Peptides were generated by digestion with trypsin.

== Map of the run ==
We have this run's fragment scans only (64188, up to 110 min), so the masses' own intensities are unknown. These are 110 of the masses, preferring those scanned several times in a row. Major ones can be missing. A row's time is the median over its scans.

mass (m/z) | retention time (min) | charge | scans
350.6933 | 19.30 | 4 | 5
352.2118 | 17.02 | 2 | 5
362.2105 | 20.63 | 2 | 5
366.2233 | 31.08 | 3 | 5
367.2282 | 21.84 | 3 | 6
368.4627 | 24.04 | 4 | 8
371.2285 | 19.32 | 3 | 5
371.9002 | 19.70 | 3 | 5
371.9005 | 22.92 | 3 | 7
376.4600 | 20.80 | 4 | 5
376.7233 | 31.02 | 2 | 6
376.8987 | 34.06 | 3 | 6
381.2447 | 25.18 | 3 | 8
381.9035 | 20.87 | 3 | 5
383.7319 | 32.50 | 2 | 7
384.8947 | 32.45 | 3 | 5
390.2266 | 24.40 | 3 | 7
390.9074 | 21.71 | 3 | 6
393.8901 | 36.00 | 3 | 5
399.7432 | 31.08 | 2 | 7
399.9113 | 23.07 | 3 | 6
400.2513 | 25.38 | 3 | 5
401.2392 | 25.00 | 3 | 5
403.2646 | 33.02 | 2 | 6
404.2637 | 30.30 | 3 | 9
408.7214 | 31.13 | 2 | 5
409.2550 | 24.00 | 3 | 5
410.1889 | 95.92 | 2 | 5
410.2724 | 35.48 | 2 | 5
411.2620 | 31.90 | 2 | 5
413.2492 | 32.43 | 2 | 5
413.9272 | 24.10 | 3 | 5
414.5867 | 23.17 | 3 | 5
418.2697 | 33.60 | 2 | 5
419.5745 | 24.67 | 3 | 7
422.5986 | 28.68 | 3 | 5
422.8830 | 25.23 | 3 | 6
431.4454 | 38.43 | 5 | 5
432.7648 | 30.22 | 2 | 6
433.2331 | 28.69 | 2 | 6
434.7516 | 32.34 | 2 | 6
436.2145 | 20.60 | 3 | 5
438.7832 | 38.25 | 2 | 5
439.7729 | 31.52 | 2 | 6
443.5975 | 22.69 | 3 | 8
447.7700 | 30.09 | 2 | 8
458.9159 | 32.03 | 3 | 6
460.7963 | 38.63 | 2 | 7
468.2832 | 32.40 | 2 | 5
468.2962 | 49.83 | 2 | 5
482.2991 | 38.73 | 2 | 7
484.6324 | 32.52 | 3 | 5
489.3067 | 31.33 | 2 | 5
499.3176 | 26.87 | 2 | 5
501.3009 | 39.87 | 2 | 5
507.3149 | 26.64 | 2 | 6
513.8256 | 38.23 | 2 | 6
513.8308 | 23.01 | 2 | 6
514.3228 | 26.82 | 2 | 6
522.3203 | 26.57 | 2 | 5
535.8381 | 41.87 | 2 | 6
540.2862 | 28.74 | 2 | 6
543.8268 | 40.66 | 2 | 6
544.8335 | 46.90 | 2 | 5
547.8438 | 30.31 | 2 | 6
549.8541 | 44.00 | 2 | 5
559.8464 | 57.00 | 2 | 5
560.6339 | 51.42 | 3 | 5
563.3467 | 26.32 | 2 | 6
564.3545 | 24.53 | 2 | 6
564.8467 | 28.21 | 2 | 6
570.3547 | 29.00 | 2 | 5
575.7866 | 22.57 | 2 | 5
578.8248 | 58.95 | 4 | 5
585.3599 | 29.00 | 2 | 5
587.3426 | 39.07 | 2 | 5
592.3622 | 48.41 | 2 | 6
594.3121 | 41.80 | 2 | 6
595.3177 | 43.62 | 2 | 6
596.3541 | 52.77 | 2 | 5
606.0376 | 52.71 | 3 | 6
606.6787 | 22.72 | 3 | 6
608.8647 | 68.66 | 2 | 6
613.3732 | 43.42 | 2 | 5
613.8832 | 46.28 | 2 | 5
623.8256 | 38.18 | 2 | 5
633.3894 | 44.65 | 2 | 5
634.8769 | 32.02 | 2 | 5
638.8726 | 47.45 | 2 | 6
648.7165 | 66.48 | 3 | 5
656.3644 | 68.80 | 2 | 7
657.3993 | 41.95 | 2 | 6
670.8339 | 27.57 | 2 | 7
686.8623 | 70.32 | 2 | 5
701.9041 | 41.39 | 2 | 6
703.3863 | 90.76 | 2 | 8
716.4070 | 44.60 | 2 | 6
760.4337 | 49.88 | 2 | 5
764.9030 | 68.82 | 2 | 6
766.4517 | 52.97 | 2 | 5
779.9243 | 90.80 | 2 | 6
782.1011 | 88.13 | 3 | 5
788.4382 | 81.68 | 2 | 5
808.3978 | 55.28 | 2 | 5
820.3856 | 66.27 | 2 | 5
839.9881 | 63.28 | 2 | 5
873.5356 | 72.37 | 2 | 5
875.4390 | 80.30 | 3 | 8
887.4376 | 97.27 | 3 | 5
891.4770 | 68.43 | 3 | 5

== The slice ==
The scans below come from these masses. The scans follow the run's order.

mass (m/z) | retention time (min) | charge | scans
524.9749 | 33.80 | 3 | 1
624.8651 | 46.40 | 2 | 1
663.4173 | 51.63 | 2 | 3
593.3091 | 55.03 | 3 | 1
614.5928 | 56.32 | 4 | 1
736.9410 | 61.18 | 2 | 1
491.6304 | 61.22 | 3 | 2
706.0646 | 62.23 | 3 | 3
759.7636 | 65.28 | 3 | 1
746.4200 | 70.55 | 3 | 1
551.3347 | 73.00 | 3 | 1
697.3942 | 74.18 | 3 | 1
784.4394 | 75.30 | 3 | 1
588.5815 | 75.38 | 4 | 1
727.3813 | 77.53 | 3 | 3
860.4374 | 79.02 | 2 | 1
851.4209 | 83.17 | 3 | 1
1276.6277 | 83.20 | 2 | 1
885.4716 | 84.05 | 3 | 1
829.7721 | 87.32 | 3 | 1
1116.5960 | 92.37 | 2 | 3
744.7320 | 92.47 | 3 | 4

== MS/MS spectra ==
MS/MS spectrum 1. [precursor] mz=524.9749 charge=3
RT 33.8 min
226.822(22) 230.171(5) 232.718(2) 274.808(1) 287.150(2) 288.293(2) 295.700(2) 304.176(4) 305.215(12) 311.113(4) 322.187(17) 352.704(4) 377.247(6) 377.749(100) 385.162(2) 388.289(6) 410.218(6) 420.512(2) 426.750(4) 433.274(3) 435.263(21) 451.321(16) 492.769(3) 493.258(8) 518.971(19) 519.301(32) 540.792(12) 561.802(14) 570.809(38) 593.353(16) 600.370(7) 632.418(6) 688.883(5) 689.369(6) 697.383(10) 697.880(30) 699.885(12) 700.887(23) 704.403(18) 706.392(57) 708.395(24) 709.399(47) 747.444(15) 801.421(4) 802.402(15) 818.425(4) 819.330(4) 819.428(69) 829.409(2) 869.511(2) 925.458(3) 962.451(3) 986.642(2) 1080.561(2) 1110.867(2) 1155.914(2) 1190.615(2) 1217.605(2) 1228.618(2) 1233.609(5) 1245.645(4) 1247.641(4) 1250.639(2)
Fragment ions:
ion	m/z
y1 +K(tmtpro)	451.321
y3 2+ +FR	377.749
y4 +D	869.511
y4 2+	435.263
y5 2+ +D	492.769
b1 +(tmtpro)-Q	433.274
b3 +RD	704.403
b3 2+	352.704
b4 +D	819.428
b4 2+	410.218
b6 2+ +FR	561.802
y2-NH3 2+	295.700
y4-NH3 2+	426.750
b4-H2O	801.421
b4-NH3	802.402
prec-H2O 3+	518.971
prec-NH3 3+	519.301
int FR	304.176
intact tag	305.215
Best candidate: (tmtpro)-QRDDFRK(tmtpro)
Match confidence: high, 90%

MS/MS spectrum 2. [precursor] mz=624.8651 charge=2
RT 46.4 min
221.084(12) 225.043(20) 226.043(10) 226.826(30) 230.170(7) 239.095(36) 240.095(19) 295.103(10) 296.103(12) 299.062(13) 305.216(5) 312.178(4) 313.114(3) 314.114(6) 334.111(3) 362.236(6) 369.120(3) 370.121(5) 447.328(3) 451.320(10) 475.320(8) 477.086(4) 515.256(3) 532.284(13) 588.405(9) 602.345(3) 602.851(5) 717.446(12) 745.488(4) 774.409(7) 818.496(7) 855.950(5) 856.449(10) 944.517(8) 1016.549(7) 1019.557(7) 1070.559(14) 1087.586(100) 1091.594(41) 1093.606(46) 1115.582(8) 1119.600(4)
Fragment ions:
ion	m/z
y5	532.284
y7 +IE	774.409
b1 +(tmtpro)-G	362.236
b2 +I	475.320
b3 +I	588.405
b4 +E	717.446
b5 +T	818.496
y5-NH3	515.256
a2	447.328
intact tag	305.216
Best candidate: (tmtpro)-GIIETAQGR
Match confidence: high, 90%

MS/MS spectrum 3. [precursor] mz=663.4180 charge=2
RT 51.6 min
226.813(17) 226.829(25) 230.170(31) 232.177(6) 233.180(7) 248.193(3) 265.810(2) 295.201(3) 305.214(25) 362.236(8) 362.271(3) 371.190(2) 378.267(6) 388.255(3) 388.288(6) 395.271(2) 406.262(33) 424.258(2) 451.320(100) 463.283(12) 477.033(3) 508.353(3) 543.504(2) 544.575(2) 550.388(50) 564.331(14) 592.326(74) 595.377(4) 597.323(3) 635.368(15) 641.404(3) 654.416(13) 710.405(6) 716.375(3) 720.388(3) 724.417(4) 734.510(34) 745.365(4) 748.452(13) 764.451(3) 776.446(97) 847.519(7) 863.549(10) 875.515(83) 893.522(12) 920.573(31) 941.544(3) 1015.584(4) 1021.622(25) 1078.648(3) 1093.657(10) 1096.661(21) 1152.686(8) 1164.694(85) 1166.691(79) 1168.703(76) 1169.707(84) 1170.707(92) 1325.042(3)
Fragment ions:
ion	m/z
y1 +K(tmtpro)	451.320
y2 +V	550.388
y4 +AL	734.510
y5 +E	863.549
y6 +G	920.573
b1 +(tmtpro)-T	406.262
b2 +G	463.283
b3 +E	592.326
b5 +AL	776.446
b6 +V	875.515
a1	378.267
a3	564.331
a5	748.452
a6	847.519
prec-H2O 2+	654.416
int GEAL	371.190
intact tag	305.214
Best candidate: (tmtpro)-TGEALVK(tmtpro)
Match confidence: low, 55%

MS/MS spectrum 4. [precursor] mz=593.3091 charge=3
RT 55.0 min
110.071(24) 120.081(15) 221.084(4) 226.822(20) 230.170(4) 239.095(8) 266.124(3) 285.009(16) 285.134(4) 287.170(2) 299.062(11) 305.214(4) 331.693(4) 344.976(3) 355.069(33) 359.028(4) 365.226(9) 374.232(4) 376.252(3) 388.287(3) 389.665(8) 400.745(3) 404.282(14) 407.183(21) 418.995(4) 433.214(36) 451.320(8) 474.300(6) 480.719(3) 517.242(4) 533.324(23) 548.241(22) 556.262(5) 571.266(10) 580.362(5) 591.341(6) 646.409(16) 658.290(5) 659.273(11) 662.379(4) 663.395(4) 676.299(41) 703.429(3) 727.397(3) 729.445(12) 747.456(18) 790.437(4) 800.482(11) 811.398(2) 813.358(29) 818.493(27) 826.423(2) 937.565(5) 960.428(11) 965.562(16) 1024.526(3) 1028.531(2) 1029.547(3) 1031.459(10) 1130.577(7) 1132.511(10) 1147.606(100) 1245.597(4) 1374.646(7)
Fragment ions:
ion	m/z
y4	433.214
y5 +D	548.241
y6 +Q	676.299
y7 +H	813.358
y7 2+	407.183
y8 +F	960.428
y8 2+	480.719
y9 +A	1031.459
y10 +T	1132.511
y11 +L	1245.597
y12 +E	1374.646
b1 +(tmtpro)-V	404.282
b2 +E	533.324
b3 +L	646.409
b4 +T	747.456
b5 +A	818.493
b6 +F	965.562
y6-H2O	658.290
y6-NH3	659.273
b4-H2O	729.445
b5-H2O	800.482
a6	937.565
int HQ	266.124
int FH	285.134
H immonium	110.071
F immonium	120.081
intact tag	305.214
Best candidate: (tmtpro)-VELTAFHQDGSNR
Match confidence: very high, 99%

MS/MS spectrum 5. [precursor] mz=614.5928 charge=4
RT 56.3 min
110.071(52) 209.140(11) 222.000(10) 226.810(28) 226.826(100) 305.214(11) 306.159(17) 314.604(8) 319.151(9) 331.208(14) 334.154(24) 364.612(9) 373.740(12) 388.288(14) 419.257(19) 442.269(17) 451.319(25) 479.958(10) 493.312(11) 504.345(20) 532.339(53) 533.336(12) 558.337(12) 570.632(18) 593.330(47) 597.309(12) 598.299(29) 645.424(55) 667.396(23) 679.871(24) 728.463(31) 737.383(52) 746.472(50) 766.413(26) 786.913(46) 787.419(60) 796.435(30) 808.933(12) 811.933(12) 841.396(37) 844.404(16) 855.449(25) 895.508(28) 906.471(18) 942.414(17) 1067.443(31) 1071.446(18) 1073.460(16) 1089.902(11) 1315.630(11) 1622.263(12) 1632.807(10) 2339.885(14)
Fragment ions:
ion	m/z
y6 2+	493.312
y9 2+ +DEE	679.871
y10 2+ +D	737.383
y11 2+ +V	786.913
y12 2+ +H	855.449
y12 3+	570.632
b2 +(tmtpro)-GG	419.257
b3 +I	532.339
b4 +L	645.424
b5 +T	746.472
b6 2+ +H	442.269
b5-H2O	728.463
a3	504.345
H immonium	110.071
intact tag	305.214
y11 2+ iso1	787.419
Best candidate: (tmtpro)-GGILTHVDDEERHK(tmtpro)AGI
Match confidence: very high, 99%

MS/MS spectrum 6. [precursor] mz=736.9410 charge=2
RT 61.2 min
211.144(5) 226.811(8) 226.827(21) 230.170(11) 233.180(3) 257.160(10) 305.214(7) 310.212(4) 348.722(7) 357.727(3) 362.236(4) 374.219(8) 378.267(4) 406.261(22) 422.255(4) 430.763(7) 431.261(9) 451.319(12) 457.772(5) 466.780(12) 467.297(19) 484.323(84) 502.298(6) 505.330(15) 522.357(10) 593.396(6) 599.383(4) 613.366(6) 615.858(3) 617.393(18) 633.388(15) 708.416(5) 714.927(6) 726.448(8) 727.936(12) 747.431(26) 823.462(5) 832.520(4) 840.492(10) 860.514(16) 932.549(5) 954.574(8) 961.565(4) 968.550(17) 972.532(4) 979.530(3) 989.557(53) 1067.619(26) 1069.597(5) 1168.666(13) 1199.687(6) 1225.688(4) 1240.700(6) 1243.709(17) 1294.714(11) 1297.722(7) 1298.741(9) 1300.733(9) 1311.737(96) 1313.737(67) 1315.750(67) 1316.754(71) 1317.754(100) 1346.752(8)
Fragment ions:
ion	m/z
y4	484.323
y5 +E	613.366
y6 +L	726.448
y7 +N	840.492
y8 +Q	968.550
y9 +V	1067.619
b1 +(tmtpro)-T	406.261
b2 +V	505.330
b3 +Q	633.388
b4 +N	747.431
b5 +L	860.514
b6 +E	989.557
b8 +PI	1199.687
y2-NH3	257.160
y4-NH3	467.297
y7-NH3	823.462
b6-NH3	972.532
a1	378.267
a5	832.520
a6	961.565
prec-H2O 2+	727.936
int PIV	310.212
intact tag	305.214
Best candidate: (tmtpro)-TVQNLEPIVR
Match confidence: very high, 99%

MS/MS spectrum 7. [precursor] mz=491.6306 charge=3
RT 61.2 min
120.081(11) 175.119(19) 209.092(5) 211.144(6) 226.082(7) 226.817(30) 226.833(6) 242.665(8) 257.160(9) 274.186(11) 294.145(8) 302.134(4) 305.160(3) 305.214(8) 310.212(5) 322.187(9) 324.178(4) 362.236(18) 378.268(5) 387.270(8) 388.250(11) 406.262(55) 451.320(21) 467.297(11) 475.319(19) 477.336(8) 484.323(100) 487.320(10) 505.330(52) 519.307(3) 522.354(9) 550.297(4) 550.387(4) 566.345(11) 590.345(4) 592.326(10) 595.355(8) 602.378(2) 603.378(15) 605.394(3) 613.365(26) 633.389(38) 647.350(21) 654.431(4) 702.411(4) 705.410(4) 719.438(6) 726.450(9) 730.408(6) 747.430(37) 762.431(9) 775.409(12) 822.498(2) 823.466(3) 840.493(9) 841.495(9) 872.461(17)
Same neutral mass as scan 6, at another charge and at about the same time. Recurring here: that scan's b1, b2, b3, b4, y4, y5, y6 and y7.
Fragment ions:
ion	m/z
y1 +R	175.119
y2 +V	274.186
y3 +I	387.270
y4 +P	484.323
y4 2+	242.665
y5 +E	613.365
y6 +L	726.450
y7 +N	840.493
b1 +(tmtpro)-T	406.262
b2 +V	505.330
b3 +Q	633.389
b4 +N	747.430
y2-NH3	257.160
y4-NH3	467.297
y5-H2O	595.355
y7-NH3	823.466
b2-H2O	487.320
b4-NH3	730.408
a1	378.268
a2	477.336
a3	605.394
a4	719.438
int PI	211.144
int PIV	310.212
intact tag	305.214
y7 iso1	841.495
Best candidate: (tmtpro)-TVQNLEPIVR
Match confidence: very high, 99%
Probably mixed in: (tmtpro)-GLQPGAPVEFR/3 at m/z 492.28, with y2 322.187, b2 475.319, y4 550.297, b3 603.378, y5 647.350, y7 775.409, y8 872.461

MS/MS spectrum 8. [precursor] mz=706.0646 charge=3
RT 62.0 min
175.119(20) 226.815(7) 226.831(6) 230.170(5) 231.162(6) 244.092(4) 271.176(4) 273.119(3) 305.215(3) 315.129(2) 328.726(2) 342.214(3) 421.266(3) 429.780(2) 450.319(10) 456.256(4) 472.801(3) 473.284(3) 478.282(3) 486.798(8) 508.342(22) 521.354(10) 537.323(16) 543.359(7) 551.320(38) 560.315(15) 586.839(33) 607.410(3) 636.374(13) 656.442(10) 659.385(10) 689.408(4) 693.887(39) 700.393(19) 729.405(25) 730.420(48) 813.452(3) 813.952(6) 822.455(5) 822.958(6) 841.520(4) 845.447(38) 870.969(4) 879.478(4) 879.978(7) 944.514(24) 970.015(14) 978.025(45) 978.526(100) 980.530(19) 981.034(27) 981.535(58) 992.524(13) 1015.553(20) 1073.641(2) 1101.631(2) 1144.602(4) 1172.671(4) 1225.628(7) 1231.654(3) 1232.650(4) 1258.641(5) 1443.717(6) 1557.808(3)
Fragment ions:
ion	m/z
y1 +R	175.119
y4 +NAI	473.284
y5 +S	560.315
y6 +V	659.385
y7 +A	730.420
y8 +D	845.447
y9 +V	944.514
y10 +A	1015.553
y11 +E	1144.602
y12 +N	1258.641
y14 +GQ	1443.717
b1 2+ +(tmtpro)-R	231.162
b5 2+	429.780
b6 2+ +N	486.798
b7 +E	1101.631
b7 2+	551.320
b8 +A	1172.671
b8 2+	586.839
b9 2+ +V	636.374
b10 2+ +D	693.887
b11 2+ +A	729.405
b13 2+ +VS	822.455
b14 2+ +N	879.478
y2-NH3	271.176
y3-NH3	342.214
y4-NH3	456.256
b2-NH3	543.359
b3-NH3	656.442
b3-NH3 2+	328.726
b5-NH3	841.520
b5-NH3 2+	421.266
b6-NH3 2+	478.282
b13-H2O 2+	813.452
b14-NH3 2+	870.969
a7	1073.641
prec-NH3 3+	700.393
int NE	244.092
int SNA	273.119
int NEA	315.129
intact tag	305.215
b13 2+ iso1	822.958
b14 2+ iso1	879.978
Best candidate: (tmtpro)-RVIGQNEAVDAVSNAIR
Match confidence: very high, 99%

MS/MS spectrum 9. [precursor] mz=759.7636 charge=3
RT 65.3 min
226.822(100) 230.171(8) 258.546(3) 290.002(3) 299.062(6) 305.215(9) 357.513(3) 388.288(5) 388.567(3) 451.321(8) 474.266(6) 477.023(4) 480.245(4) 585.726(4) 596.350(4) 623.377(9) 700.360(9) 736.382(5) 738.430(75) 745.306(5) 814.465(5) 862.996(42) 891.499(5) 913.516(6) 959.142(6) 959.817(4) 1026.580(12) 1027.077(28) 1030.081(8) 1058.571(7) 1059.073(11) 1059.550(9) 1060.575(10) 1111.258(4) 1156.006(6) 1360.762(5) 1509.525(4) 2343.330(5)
Fragment ions:
ion	m/z
y4	474.266
y6 +PE	700.360
y8 2+ +K(tmtpro)L	623.377
y9 +D	1360.762
y12 2+ +PGL	814.465
y13 2+ +P	862.996
y14 2+ +T	913.516
prec-CH4SO 3+	738.430
intact tag	305.215
Best candidate: (tmtpro)-M(ox)TPPGLDK(tmtpro)LPEAVER
Match confidence: very high, 99%

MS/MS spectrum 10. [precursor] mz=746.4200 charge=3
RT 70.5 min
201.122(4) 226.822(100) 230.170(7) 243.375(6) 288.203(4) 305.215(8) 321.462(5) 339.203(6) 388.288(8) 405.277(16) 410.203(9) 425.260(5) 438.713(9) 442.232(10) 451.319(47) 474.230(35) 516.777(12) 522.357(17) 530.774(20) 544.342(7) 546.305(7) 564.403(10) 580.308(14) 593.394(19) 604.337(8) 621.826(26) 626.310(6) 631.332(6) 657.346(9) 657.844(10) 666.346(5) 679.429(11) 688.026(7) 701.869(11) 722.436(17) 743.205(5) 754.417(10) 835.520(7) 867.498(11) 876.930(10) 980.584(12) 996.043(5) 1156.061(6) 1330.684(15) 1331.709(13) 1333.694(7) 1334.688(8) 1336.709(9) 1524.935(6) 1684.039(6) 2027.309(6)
Fragment ions:
ion	m/z
y1 +K(tmtpro)	451.319
y2 +A	522.357
y3 +A	593.394
y4 +E	722.436
y5 +I	835.520
b4 2+	410.203
b5 2+ +G	438.713
b6 2+ +A	474.230
b7 2+ +L	530.774
b8 2+ +V	580.308
b10 2+ +TA	666.346
b11 2+ +A	701.869
b9-H2O 2+	621.826
b10-H2O 2+	657.346
int VT	201.122
intact tag	305.215
b10-H2O 2+ iso1	657.844
Best candidate: (tmtpro)-TM(ox)HEGALVTAAIEAAK(tmtpro)
Match confidence: very high, 99%

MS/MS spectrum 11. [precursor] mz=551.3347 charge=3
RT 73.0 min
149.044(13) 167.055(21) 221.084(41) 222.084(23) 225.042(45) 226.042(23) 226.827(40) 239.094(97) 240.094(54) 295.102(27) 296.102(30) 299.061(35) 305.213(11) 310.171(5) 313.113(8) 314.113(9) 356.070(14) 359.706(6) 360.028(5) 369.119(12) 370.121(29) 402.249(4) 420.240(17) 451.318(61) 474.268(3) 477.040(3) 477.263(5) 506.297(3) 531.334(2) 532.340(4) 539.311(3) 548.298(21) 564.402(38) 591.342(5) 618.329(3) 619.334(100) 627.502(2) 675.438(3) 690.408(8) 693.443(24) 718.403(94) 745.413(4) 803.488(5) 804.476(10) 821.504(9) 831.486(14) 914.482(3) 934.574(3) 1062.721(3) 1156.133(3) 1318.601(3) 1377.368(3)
Fragment ions:
ion	m/z
y1 +K(tmtpro)	451.318
y2 +L	564.402
y3 +E	693.443
y4 +Q	821.504
b1 +(tmtpro)-D	420.240
b2 +G	477.263
b3 +A	548.298
b4 +A	619.334
b5 +V	718.403
b6 +L	831.486
y3-H2O	675.438
y4-H2O	803.488
y4-NH3	804.476
y4-H2O 2+	402.249
a4	591.342
a5	690.408
intact tag	305.213
Best candidate: (tmtpro)-DGAAVLQELK(tmtpro)
Match confidence: very high, 99%

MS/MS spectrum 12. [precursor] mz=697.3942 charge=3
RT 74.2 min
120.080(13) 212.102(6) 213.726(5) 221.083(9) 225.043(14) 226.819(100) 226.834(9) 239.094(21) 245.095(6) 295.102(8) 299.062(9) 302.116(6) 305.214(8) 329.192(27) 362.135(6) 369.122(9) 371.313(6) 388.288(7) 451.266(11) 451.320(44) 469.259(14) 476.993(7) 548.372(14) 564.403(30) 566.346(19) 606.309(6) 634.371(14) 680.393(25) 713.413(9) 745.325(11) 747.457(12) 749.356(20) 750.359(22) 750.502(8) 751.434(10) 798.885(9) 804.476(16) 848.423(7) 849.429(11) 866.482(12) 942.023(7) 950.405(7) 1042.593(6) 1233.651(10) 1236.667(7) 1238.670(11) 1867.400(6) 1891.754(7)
Fragment ions:
ion	m/z
y1 +K(tmtpro)	451.320
y2 +L	564.403
y4 +SV	750.502
b3 +(tmtpro)-TVE	634.371
b4 +I	747.457
b5 +G	804.476
intact tag	305.214
Best candidate: (tmtpro)-TVEIGPM(ox)YESVLK(tmtpro)
Match confidence: very high, 99%

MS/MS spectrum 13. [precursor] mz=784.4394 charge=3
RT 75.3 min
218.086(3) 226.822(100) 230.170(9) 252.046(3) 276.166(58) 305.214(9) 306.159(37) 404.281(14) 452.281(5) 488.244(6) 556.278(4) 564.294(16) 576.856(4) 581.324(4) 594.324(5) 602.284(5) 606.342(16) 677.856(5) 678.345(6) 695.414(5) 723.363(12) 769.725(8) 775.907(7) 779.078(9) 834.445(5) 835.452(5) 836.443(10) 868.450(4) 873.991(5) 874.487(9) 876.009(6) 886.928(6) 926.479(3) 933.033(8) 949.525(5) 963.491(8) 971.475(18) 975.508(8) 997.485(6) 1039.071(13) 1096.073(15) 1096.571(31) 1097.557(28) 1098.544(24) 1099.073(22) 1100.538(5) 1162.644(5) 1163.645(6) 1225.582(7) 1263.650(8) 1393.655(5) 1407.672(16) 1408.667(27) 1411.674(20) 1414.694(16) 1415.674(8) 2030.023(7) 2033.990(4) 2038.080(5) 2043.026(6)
Fragment ions:
ion	m/z
y2 +TR	276.166
y4 +PD	488.244
y5 +N	602.284
y7 +QK(tmtpro)	1162.644
b1 +(tmtpro)-V	404.281
b3 +SD	606.342
b5 +VE	834.445
b6 +E	963.491
intact tag	305.214
b5 iso1	835.452
y7 iso1	1163.645
Best candidate: (tmtpro)-VSDVEELLQK(tmtpro)NPDTR
Match confidence: very high, 99%

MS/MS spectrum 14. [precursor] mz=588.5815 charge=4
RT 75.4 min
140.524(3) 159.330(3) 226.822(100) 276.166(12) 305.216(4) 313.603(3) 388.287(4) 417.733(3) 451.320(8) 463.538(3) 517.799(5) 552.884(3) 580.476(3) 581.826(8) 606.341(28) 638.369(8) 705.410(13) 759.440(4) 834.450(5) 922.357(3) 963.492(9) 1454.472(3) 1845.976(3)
The same neutral mass as scan 13, at another charge and at about the same time. The peaks in common include scan 13's b3, b5, b6 and y2.
Fragment ions:
ion	m/z
y2 +TR	276.166
y6 2+	517.799
y7 2+ +Q	581.826
y8 2+ +L	638.369
y10 2+ +EL	759.440
b3 +(tmtpro)-VSD	606.341
b4 +V	705.410
b5 +E	834.450
b6 +E	963.492
intact tag	305.216
Best candidate: (tmtpro)-VSDVEELLQK(tmtpro)NPDTR
Match confidence: very high, 99%

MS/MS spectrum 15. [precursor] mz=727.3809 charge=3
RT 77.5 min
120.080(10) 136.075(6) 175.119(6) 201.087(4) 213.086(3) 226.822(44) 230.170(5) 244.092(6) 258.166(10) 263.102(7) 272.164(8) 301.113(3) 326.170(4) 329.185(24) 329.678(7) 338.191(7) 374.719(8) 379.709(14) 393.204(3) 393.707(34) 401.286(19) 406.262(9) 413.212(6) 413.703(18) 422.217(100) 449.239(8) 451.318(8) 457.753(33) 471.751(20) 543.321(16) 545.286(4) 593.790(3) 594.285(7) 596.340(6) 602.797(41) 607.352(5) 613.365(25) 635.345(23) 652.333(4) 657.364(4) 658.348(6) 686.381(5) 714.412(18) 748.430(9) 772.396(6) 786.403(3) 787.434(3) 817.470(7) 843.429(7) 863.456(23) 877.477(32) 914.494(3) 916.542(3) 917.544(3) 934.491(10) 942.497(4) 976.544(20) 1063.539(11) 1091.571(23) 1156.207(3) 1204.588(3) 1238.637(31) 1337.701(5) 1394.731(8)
Fragment ions:
ion	m/z
y1 +R	175.119
y3 +IL	401.286
y5 +PD	613.365
y6 +T	714.412
y7 +Y	877.477
y8 +V	976.544
y9 +D	1091.571
y10 +F	1238.637
y11 +V	1337.701
y12 +G	1394.731
b1 +(tmtpro)-T	406.262
b2 +H	543.321
b2 2+	272.164
b3 +N(deam)	658.348
b3 2+	329.678
b4 +Q	786.403
b4 2+	393.707
b5 +G	843.429
b5 2+	422.217
b6 +V	942.497
b6 2+	471.751
b7 2+ +F	545.286
b8 +D	1204.588
b8 2+	602.797
b9 2+ +V	652.333
y5-NH3	596.340
b5-H2O 2+	413.212
b5-NH3 2+	413.703
b8-H2O 2+	593.790
b8-NH3 2+	594.285
a6	914.494
int PD	213.086
int N(deam)Q	244.092
int FD	263.102
int N(deam)QG	301.113
int PDI	326.170
F immonium	120.080
Y immonium	136.075
Best candidate: (tmtpro)-THN(deam)QGVFDVYTPDILR
Match confidence: moderate, 75%
Next best: (tmtpro)-THNQ(deam)GVFDVYTPDILR - very low, 25%
The fragments leave the site open.

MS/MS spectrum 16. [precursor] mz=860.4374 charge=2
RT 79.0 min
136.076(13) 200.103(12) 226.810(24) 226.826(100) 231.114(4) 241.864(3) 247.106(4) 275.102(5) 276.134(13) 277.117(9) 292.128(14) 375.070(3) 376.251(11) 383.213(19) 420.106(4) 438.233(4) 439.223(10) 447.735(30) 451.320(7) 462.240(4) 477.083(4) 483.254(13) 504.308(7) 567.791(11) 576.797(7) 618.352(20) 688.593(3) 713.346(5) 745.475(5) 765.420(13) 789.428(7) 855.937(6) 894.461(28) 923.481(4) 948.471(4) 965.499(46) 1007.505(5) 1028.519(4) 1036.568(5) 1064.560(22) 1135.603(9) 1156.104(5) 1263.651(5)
Fragment ions:
ion	m/z
b1 +(tmtpro)-A	376.251
b2 +Q	504.308
b3 +N	618.352
b4 +F	765.420
b5 +E	894.461
b6 +A	965.499
b7 +V	1064.560
b8 +A	1135.603
b9 +Q	1263.651
y2-H2O	276.134
y2-NH3	277.117
b6-NH3	948.471
a7	1036.568
Y immonium	136.076
Best candidate: (tmtpro)-AQNFEAVAQYQF
Match confidence: very high, 99%

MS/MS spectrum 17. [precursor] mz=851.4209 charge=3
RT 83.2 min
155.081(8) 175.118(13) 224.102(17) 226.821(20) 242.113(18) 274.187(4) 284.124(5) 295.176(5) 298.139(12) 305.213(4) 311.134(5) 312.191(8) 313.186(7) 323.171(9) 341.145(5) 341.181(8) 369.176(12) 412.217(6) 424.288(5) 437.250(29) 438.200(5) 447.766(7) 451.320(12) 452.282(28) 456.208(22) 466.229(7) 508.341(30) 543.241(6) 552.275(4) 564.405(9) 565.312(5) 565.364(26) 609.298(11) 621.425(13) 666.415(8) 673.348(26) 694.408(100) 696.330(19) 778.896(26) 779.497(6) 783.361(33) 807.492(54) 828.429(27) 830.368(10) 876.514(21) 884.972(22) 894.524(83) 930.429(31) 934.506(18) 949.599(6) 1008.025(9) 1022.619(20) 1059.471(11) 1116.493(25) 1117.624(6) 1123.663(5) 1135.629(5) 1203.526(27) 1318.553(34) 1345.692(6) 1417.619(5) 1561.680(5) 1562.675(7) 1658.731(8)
Fragment ions:
ion	m/z
y1 +R	175.118
y2 +V	274.187
y3 +Y	437.250
y4 +D	552.275
y5 +G	609.298
y6 +S	696.330
y7 +S	783.361
y8 +F	930.429
y9 +E	1059.471
y10 +G	1116.493
y11 +S	1203.526
y12 +D	1318.553
y13 +V	1417.619
y15 +GS	1561.680
y16 +P	1658.731
b1 +(tmtpro)-F	452.282
b2 +L	565.364
b3 +E	694.408
b4 +I	807.492
b5 +S	894.524
b8 +PGS	1135.629
b5-H2O	876.514
b8-H2O	1117.624
a1	424.288
a3	666.415
a4	779.497
int PG	155.081
int SPG-H2O	224.102
int SPG	242.113
int PGSV	341.181
int PGSVD	456.208
int PGSVDS	543.241
intact tag	305.213
y15 iso1	1562.675
Best candidate: (tmtpro)-FLEISPGSVDSGEFSSGDYVR
Match confidence: very high, 99%

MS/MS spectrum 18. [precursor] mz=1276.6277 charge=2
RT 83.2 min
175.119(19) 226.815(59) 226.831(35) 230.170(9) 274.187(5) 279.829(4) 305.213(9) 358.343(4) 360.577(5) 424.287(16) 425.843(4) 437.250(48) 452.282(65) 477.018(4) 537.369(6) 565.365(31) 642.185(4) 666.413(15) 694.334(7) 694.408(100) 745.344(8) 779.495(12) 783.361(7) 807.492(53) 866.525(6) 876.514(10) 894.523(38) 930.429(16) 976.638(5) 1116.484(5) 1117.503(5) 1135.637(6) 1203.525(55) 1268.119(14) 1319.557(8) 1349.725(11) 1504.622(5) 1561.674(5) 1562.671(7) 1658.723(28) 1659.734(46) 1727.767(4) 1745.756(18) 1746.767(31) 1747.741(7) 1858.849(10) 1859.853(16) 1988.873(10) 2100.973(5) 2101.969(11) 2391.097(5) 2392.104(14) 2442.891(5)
The same neutral mass as scan 17, at another charge and at about the same time. Recurring here: that scan's y2, y3, y7, y8, y10, y11, y15 and y16.
Fragment ions:
ion	m/z
y1 +R	175.119
y2 +V	274.187
y3 +Y	437.250
y7	783.361
y8 +F	930.429
y10 +GE	1116.484
y11 +S	1203.525
y15	1561.674
y16 +P	1658.723
y17 +S	1745.756
y18 +I	1858.849
y20 +LE	2100.973
b1 +(tmtpro)-F	452.282
b2 +L	565.365
b3 +E	694.408
b4 +I	807.492
b5 +S	894.523
b8 +PGS	1135.637
b10 +VD	1349.725
b5-H2O	876.514
a1	424.287
a2	537.369
a3	666.413
a4	779.495
a5	866.525
prec-NH3 2+	1268.119
intact tag	305.213
y15 iso1	1562.671
y16 iso1	1659.734
y17 iso1	1746.767
y18 iso1	1859.853
y20 iso1	2101.969
Best candidate: (tmtpro)-FLEISPGSVDSGEFSSGDYVR
Match confidence: very high, 99%

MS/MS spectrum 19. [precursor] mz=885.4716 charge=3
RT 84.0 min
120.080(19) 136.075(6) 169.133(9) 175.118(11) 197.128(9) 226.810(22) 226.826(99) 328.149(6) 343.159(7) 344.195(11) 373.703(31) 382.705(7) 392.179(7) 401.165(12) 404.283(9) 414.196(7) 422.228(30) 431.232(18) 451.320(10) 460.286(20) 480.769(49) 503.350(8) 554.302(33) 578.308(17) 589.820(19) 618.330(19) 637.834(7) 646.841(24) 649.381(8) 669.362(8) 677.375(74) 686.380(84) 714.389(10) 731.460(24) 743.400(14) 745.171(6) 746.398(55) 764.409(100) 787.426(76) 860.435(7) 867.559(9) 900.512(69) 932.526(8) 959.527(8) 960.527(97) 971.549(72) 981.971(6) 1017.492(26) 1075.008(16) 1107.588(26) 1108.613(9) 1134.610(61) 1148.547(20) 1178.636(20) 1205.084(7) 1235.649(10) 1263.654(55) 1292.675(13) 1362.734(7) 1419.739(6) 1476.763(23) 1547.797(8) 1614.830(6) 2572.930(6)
Fragment ions:
ion	m/z
y1 +R	175.118
y4 +IAT	460.286
y6 +PE	686.380
y7 +T	787.426
y8 +I	900.512
y9 +A	971.549
y10 +Y	1134.610
y11 +E	1263.654
y13 +GV	1419.739
y14 +G	1476.763
y15 +A	1547.797
b3 +(tmtpro)-DTG	578.308
b4 +V	677.375
b5 +S	764.409
b7 +PV	960.527
b8 +F	1107.588
b9 +A	1178.636
b10 +G	1235.649
b11 +G	1292.675
b5-H2O	746.398
a4	649.381
int PV-CO	169.133
int PV	197.128
int TPE	328.149
int GGVE	343.159
int PVF	344.195
int VEY	392.179
F immonium	120.080
Y immonium	136.075
Best candidate: (tmtpro)-DTGVSPVFAGGVEYAITPEIATR
Match confidence: very high, 99%

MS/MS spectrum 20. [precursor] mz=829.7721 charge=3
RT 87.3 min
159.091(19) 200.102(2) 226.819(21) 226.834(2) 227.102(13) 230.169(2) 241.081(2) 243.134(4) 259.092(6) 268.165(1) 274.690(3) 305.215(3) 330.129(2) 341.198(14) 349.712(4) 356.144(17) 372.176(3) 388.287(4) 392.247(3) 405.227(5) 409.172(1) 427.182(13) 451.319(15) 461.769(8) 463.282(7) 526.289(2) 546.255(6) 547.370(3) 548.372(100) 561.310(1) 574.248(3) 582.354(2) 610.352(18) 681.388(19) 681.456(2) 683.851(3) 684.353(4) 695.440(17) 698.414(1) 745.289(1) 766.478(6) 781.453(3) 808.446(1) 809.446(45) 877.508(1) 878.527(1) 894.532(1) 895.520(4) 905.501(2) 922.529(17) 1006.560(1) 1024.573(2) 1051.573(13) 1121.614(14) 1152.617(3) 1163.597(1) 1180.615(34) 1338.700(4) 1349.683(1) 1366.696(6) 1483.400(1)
Fragment ions:
ion	m/z
y1 +K(tmtpro)	451.319
y2 +P	548.372
y2 2+	274.690
y3 +F	695.440
y4 +A	766.478
y5 +E	895.520
y7 +PE	1121.614
y7 2+	561.310
b1 +(tmtpro)-S	392.247
b2 +A	463.282
b3 +F	610.352
b4 +A	681.388
b5 +Q	809.446
b6 +I	922.529
b7 +E	1051.573
b8 +E	1180.615
b9 +W	1366.696
y5-H2O	877.508
y6-H2O	1006.560
b6-NH3	905.501
b8-NH3	1163.597
a3	582.354
a5	781.453
a6	894.532
a8	1152.617
a9	1338.700
int AQ	200.102
int PE	227.102
int EE-H2O	241.081
int IE	243.134
int EE	259.092
int EEA	330.129
int PEE	356.144
int IEE	372.176
int PEEA	427.182
int PEEAF	574.248
W immonium	159.091
intact tag	305.215
Best candidate: (tmtpro)-SAFAQIEEWPEEAFPK(tmtpro)
Match confidence: very high, 99%

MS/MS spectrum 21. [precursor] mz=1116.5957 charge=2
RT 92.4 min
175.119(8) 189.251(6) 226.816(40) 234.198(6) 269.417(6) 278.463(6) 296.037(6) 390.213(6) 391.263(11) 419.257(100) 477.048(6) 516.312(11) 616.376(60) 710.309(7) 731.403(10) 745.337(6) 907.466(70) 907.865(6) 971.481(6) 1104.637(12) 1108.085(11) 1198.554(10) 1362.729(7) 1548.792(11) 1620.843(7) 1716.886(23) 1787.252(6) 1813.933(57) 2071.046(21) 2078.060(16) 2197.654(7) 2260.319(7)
Fragment ions:
ion	m/z
y1 +R	175.119
y3 +TN	390.213
y5 +LL	616.376
y6 +D	731.403
y9 +FLL	1104.637
y11 +EE	1362.729
y13 +GE	1548.792
y15 +PA	1716.886
y16 +P	1813.933
y16 2+	907.466
b1 +(tmtpro)-N	419.257
b2 +P	516.312
a1	391.263
prec-NH3 2+	1108.085
Best candidate: (tmtpro)-NPPAGEEEFLLDLLTNR
Match confidence: very high, 99%

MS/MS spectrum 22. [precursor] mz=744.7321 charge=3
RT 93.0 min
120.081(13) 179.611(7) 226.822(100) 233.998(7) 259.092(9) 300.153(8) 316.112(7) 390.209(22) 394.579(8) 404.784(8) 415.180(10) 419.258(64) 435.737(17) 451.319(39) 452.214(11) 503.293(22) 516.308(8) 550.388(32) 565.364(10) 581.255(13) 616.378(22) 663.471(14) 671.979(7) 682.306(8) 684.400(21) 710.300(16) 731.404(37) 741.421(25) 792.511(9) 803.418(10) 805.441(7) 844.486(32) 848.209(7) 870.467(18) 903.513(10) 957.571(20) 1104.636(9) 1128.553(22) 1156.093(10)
The same neutral mass as scan 21, at another charge. The peaks in common include that scan's b1, b2, y3, y5, y6 and y9.
Fragment ions:
ion	m/z
y3 +TNR	390.209
y4 +L	503.293
y5 +L	616.378
y6 +D	731.404
y7 +L	844.486
y8 +L	957.571
y9 +F	1104.636
b1 +(tmtpro)-N	419.258
b2 +P	516.308
b4 +PA	684.400
b5 +G	741.421
b6 +E	870.467
b8 +EE	1128.553
int EE	259.092
int GEE	316.112
int PPAGE	452.214
int PPAGEE	581.255
F immonium	120.081
Best candidate: (tmtpro)-NPPAGEEEFLLDLLTNR
Match confidence: very high, 99%

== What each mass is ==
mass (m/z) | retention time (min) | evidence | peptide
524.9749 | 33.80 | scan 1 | (tmtpro)-QRDDFRK(tmtpro)
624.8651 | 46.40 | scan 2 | (tmtpro)-GIIETAQGR
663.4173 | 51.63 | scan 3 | (tmtpro)-TGEALVK(tmtpro) (uncertain)
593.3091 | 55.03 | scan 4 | (tmtpro)-VELTAFHQDGSNR
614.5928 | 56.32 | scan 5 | (tmtpro)-GGILTHVDDEERHK(tmtpro)AGI
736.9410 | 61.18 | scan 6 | (tmtpro)-TVQNLEPIVR
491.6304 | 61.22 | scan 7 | (tmtpro)-TVQNLEPIVR
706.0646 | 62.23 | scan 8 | (tmtpro)-RVIGQNEAVDAVSNAIR
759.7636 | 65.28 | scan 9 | (tmtpro)-M(ox)TPPGLDK(tmtpro)LPEAVER
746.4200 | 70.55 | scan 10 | (tmtpro)-TM(ox)HEGALVTAAIEAAK(tmtpro)
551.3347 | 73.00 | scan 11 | (tmtpro)-DGAAVLQELK(tmtpro)
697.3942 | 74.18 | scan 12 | (tmtpro)-TVEIGPM(ox)YESVLK(tmtpro)
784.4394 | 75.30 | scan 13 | (tmtpro)-VSDVEELLQK(tmtpro)NPDTR
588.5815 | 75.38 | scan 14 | (tmtpro)-VSDVEELLQK(tmtpro)NPDTR
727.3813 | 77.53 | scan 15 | (tmtpro)-THN(deam)QGVFDVYTPDILR (site uncertain)
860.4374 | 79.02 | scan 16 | (tmtpro)-AQNFEAVAQYQF
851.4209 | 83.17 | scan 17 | (tmtpro)-FLEISPGSVDSGEFSSGDYVR
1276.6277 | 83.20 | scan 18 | (tmtpro)-FLEISPGSVDSGEFSSGDYVR
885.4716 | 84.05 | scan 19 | (tmtpro)-DTGVSPVFAGGVEYAITPEIATR
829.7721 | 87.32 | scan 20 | (tmtpro)-SAFAQIEEWPEEAFPK(tmtpro)
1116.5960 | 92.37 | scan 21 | (tmtpro)-NPPAGEEEFLLDLLTNR
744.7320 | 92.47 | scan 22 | (tmtpro)-NPPAGEEEFLLDLLTNR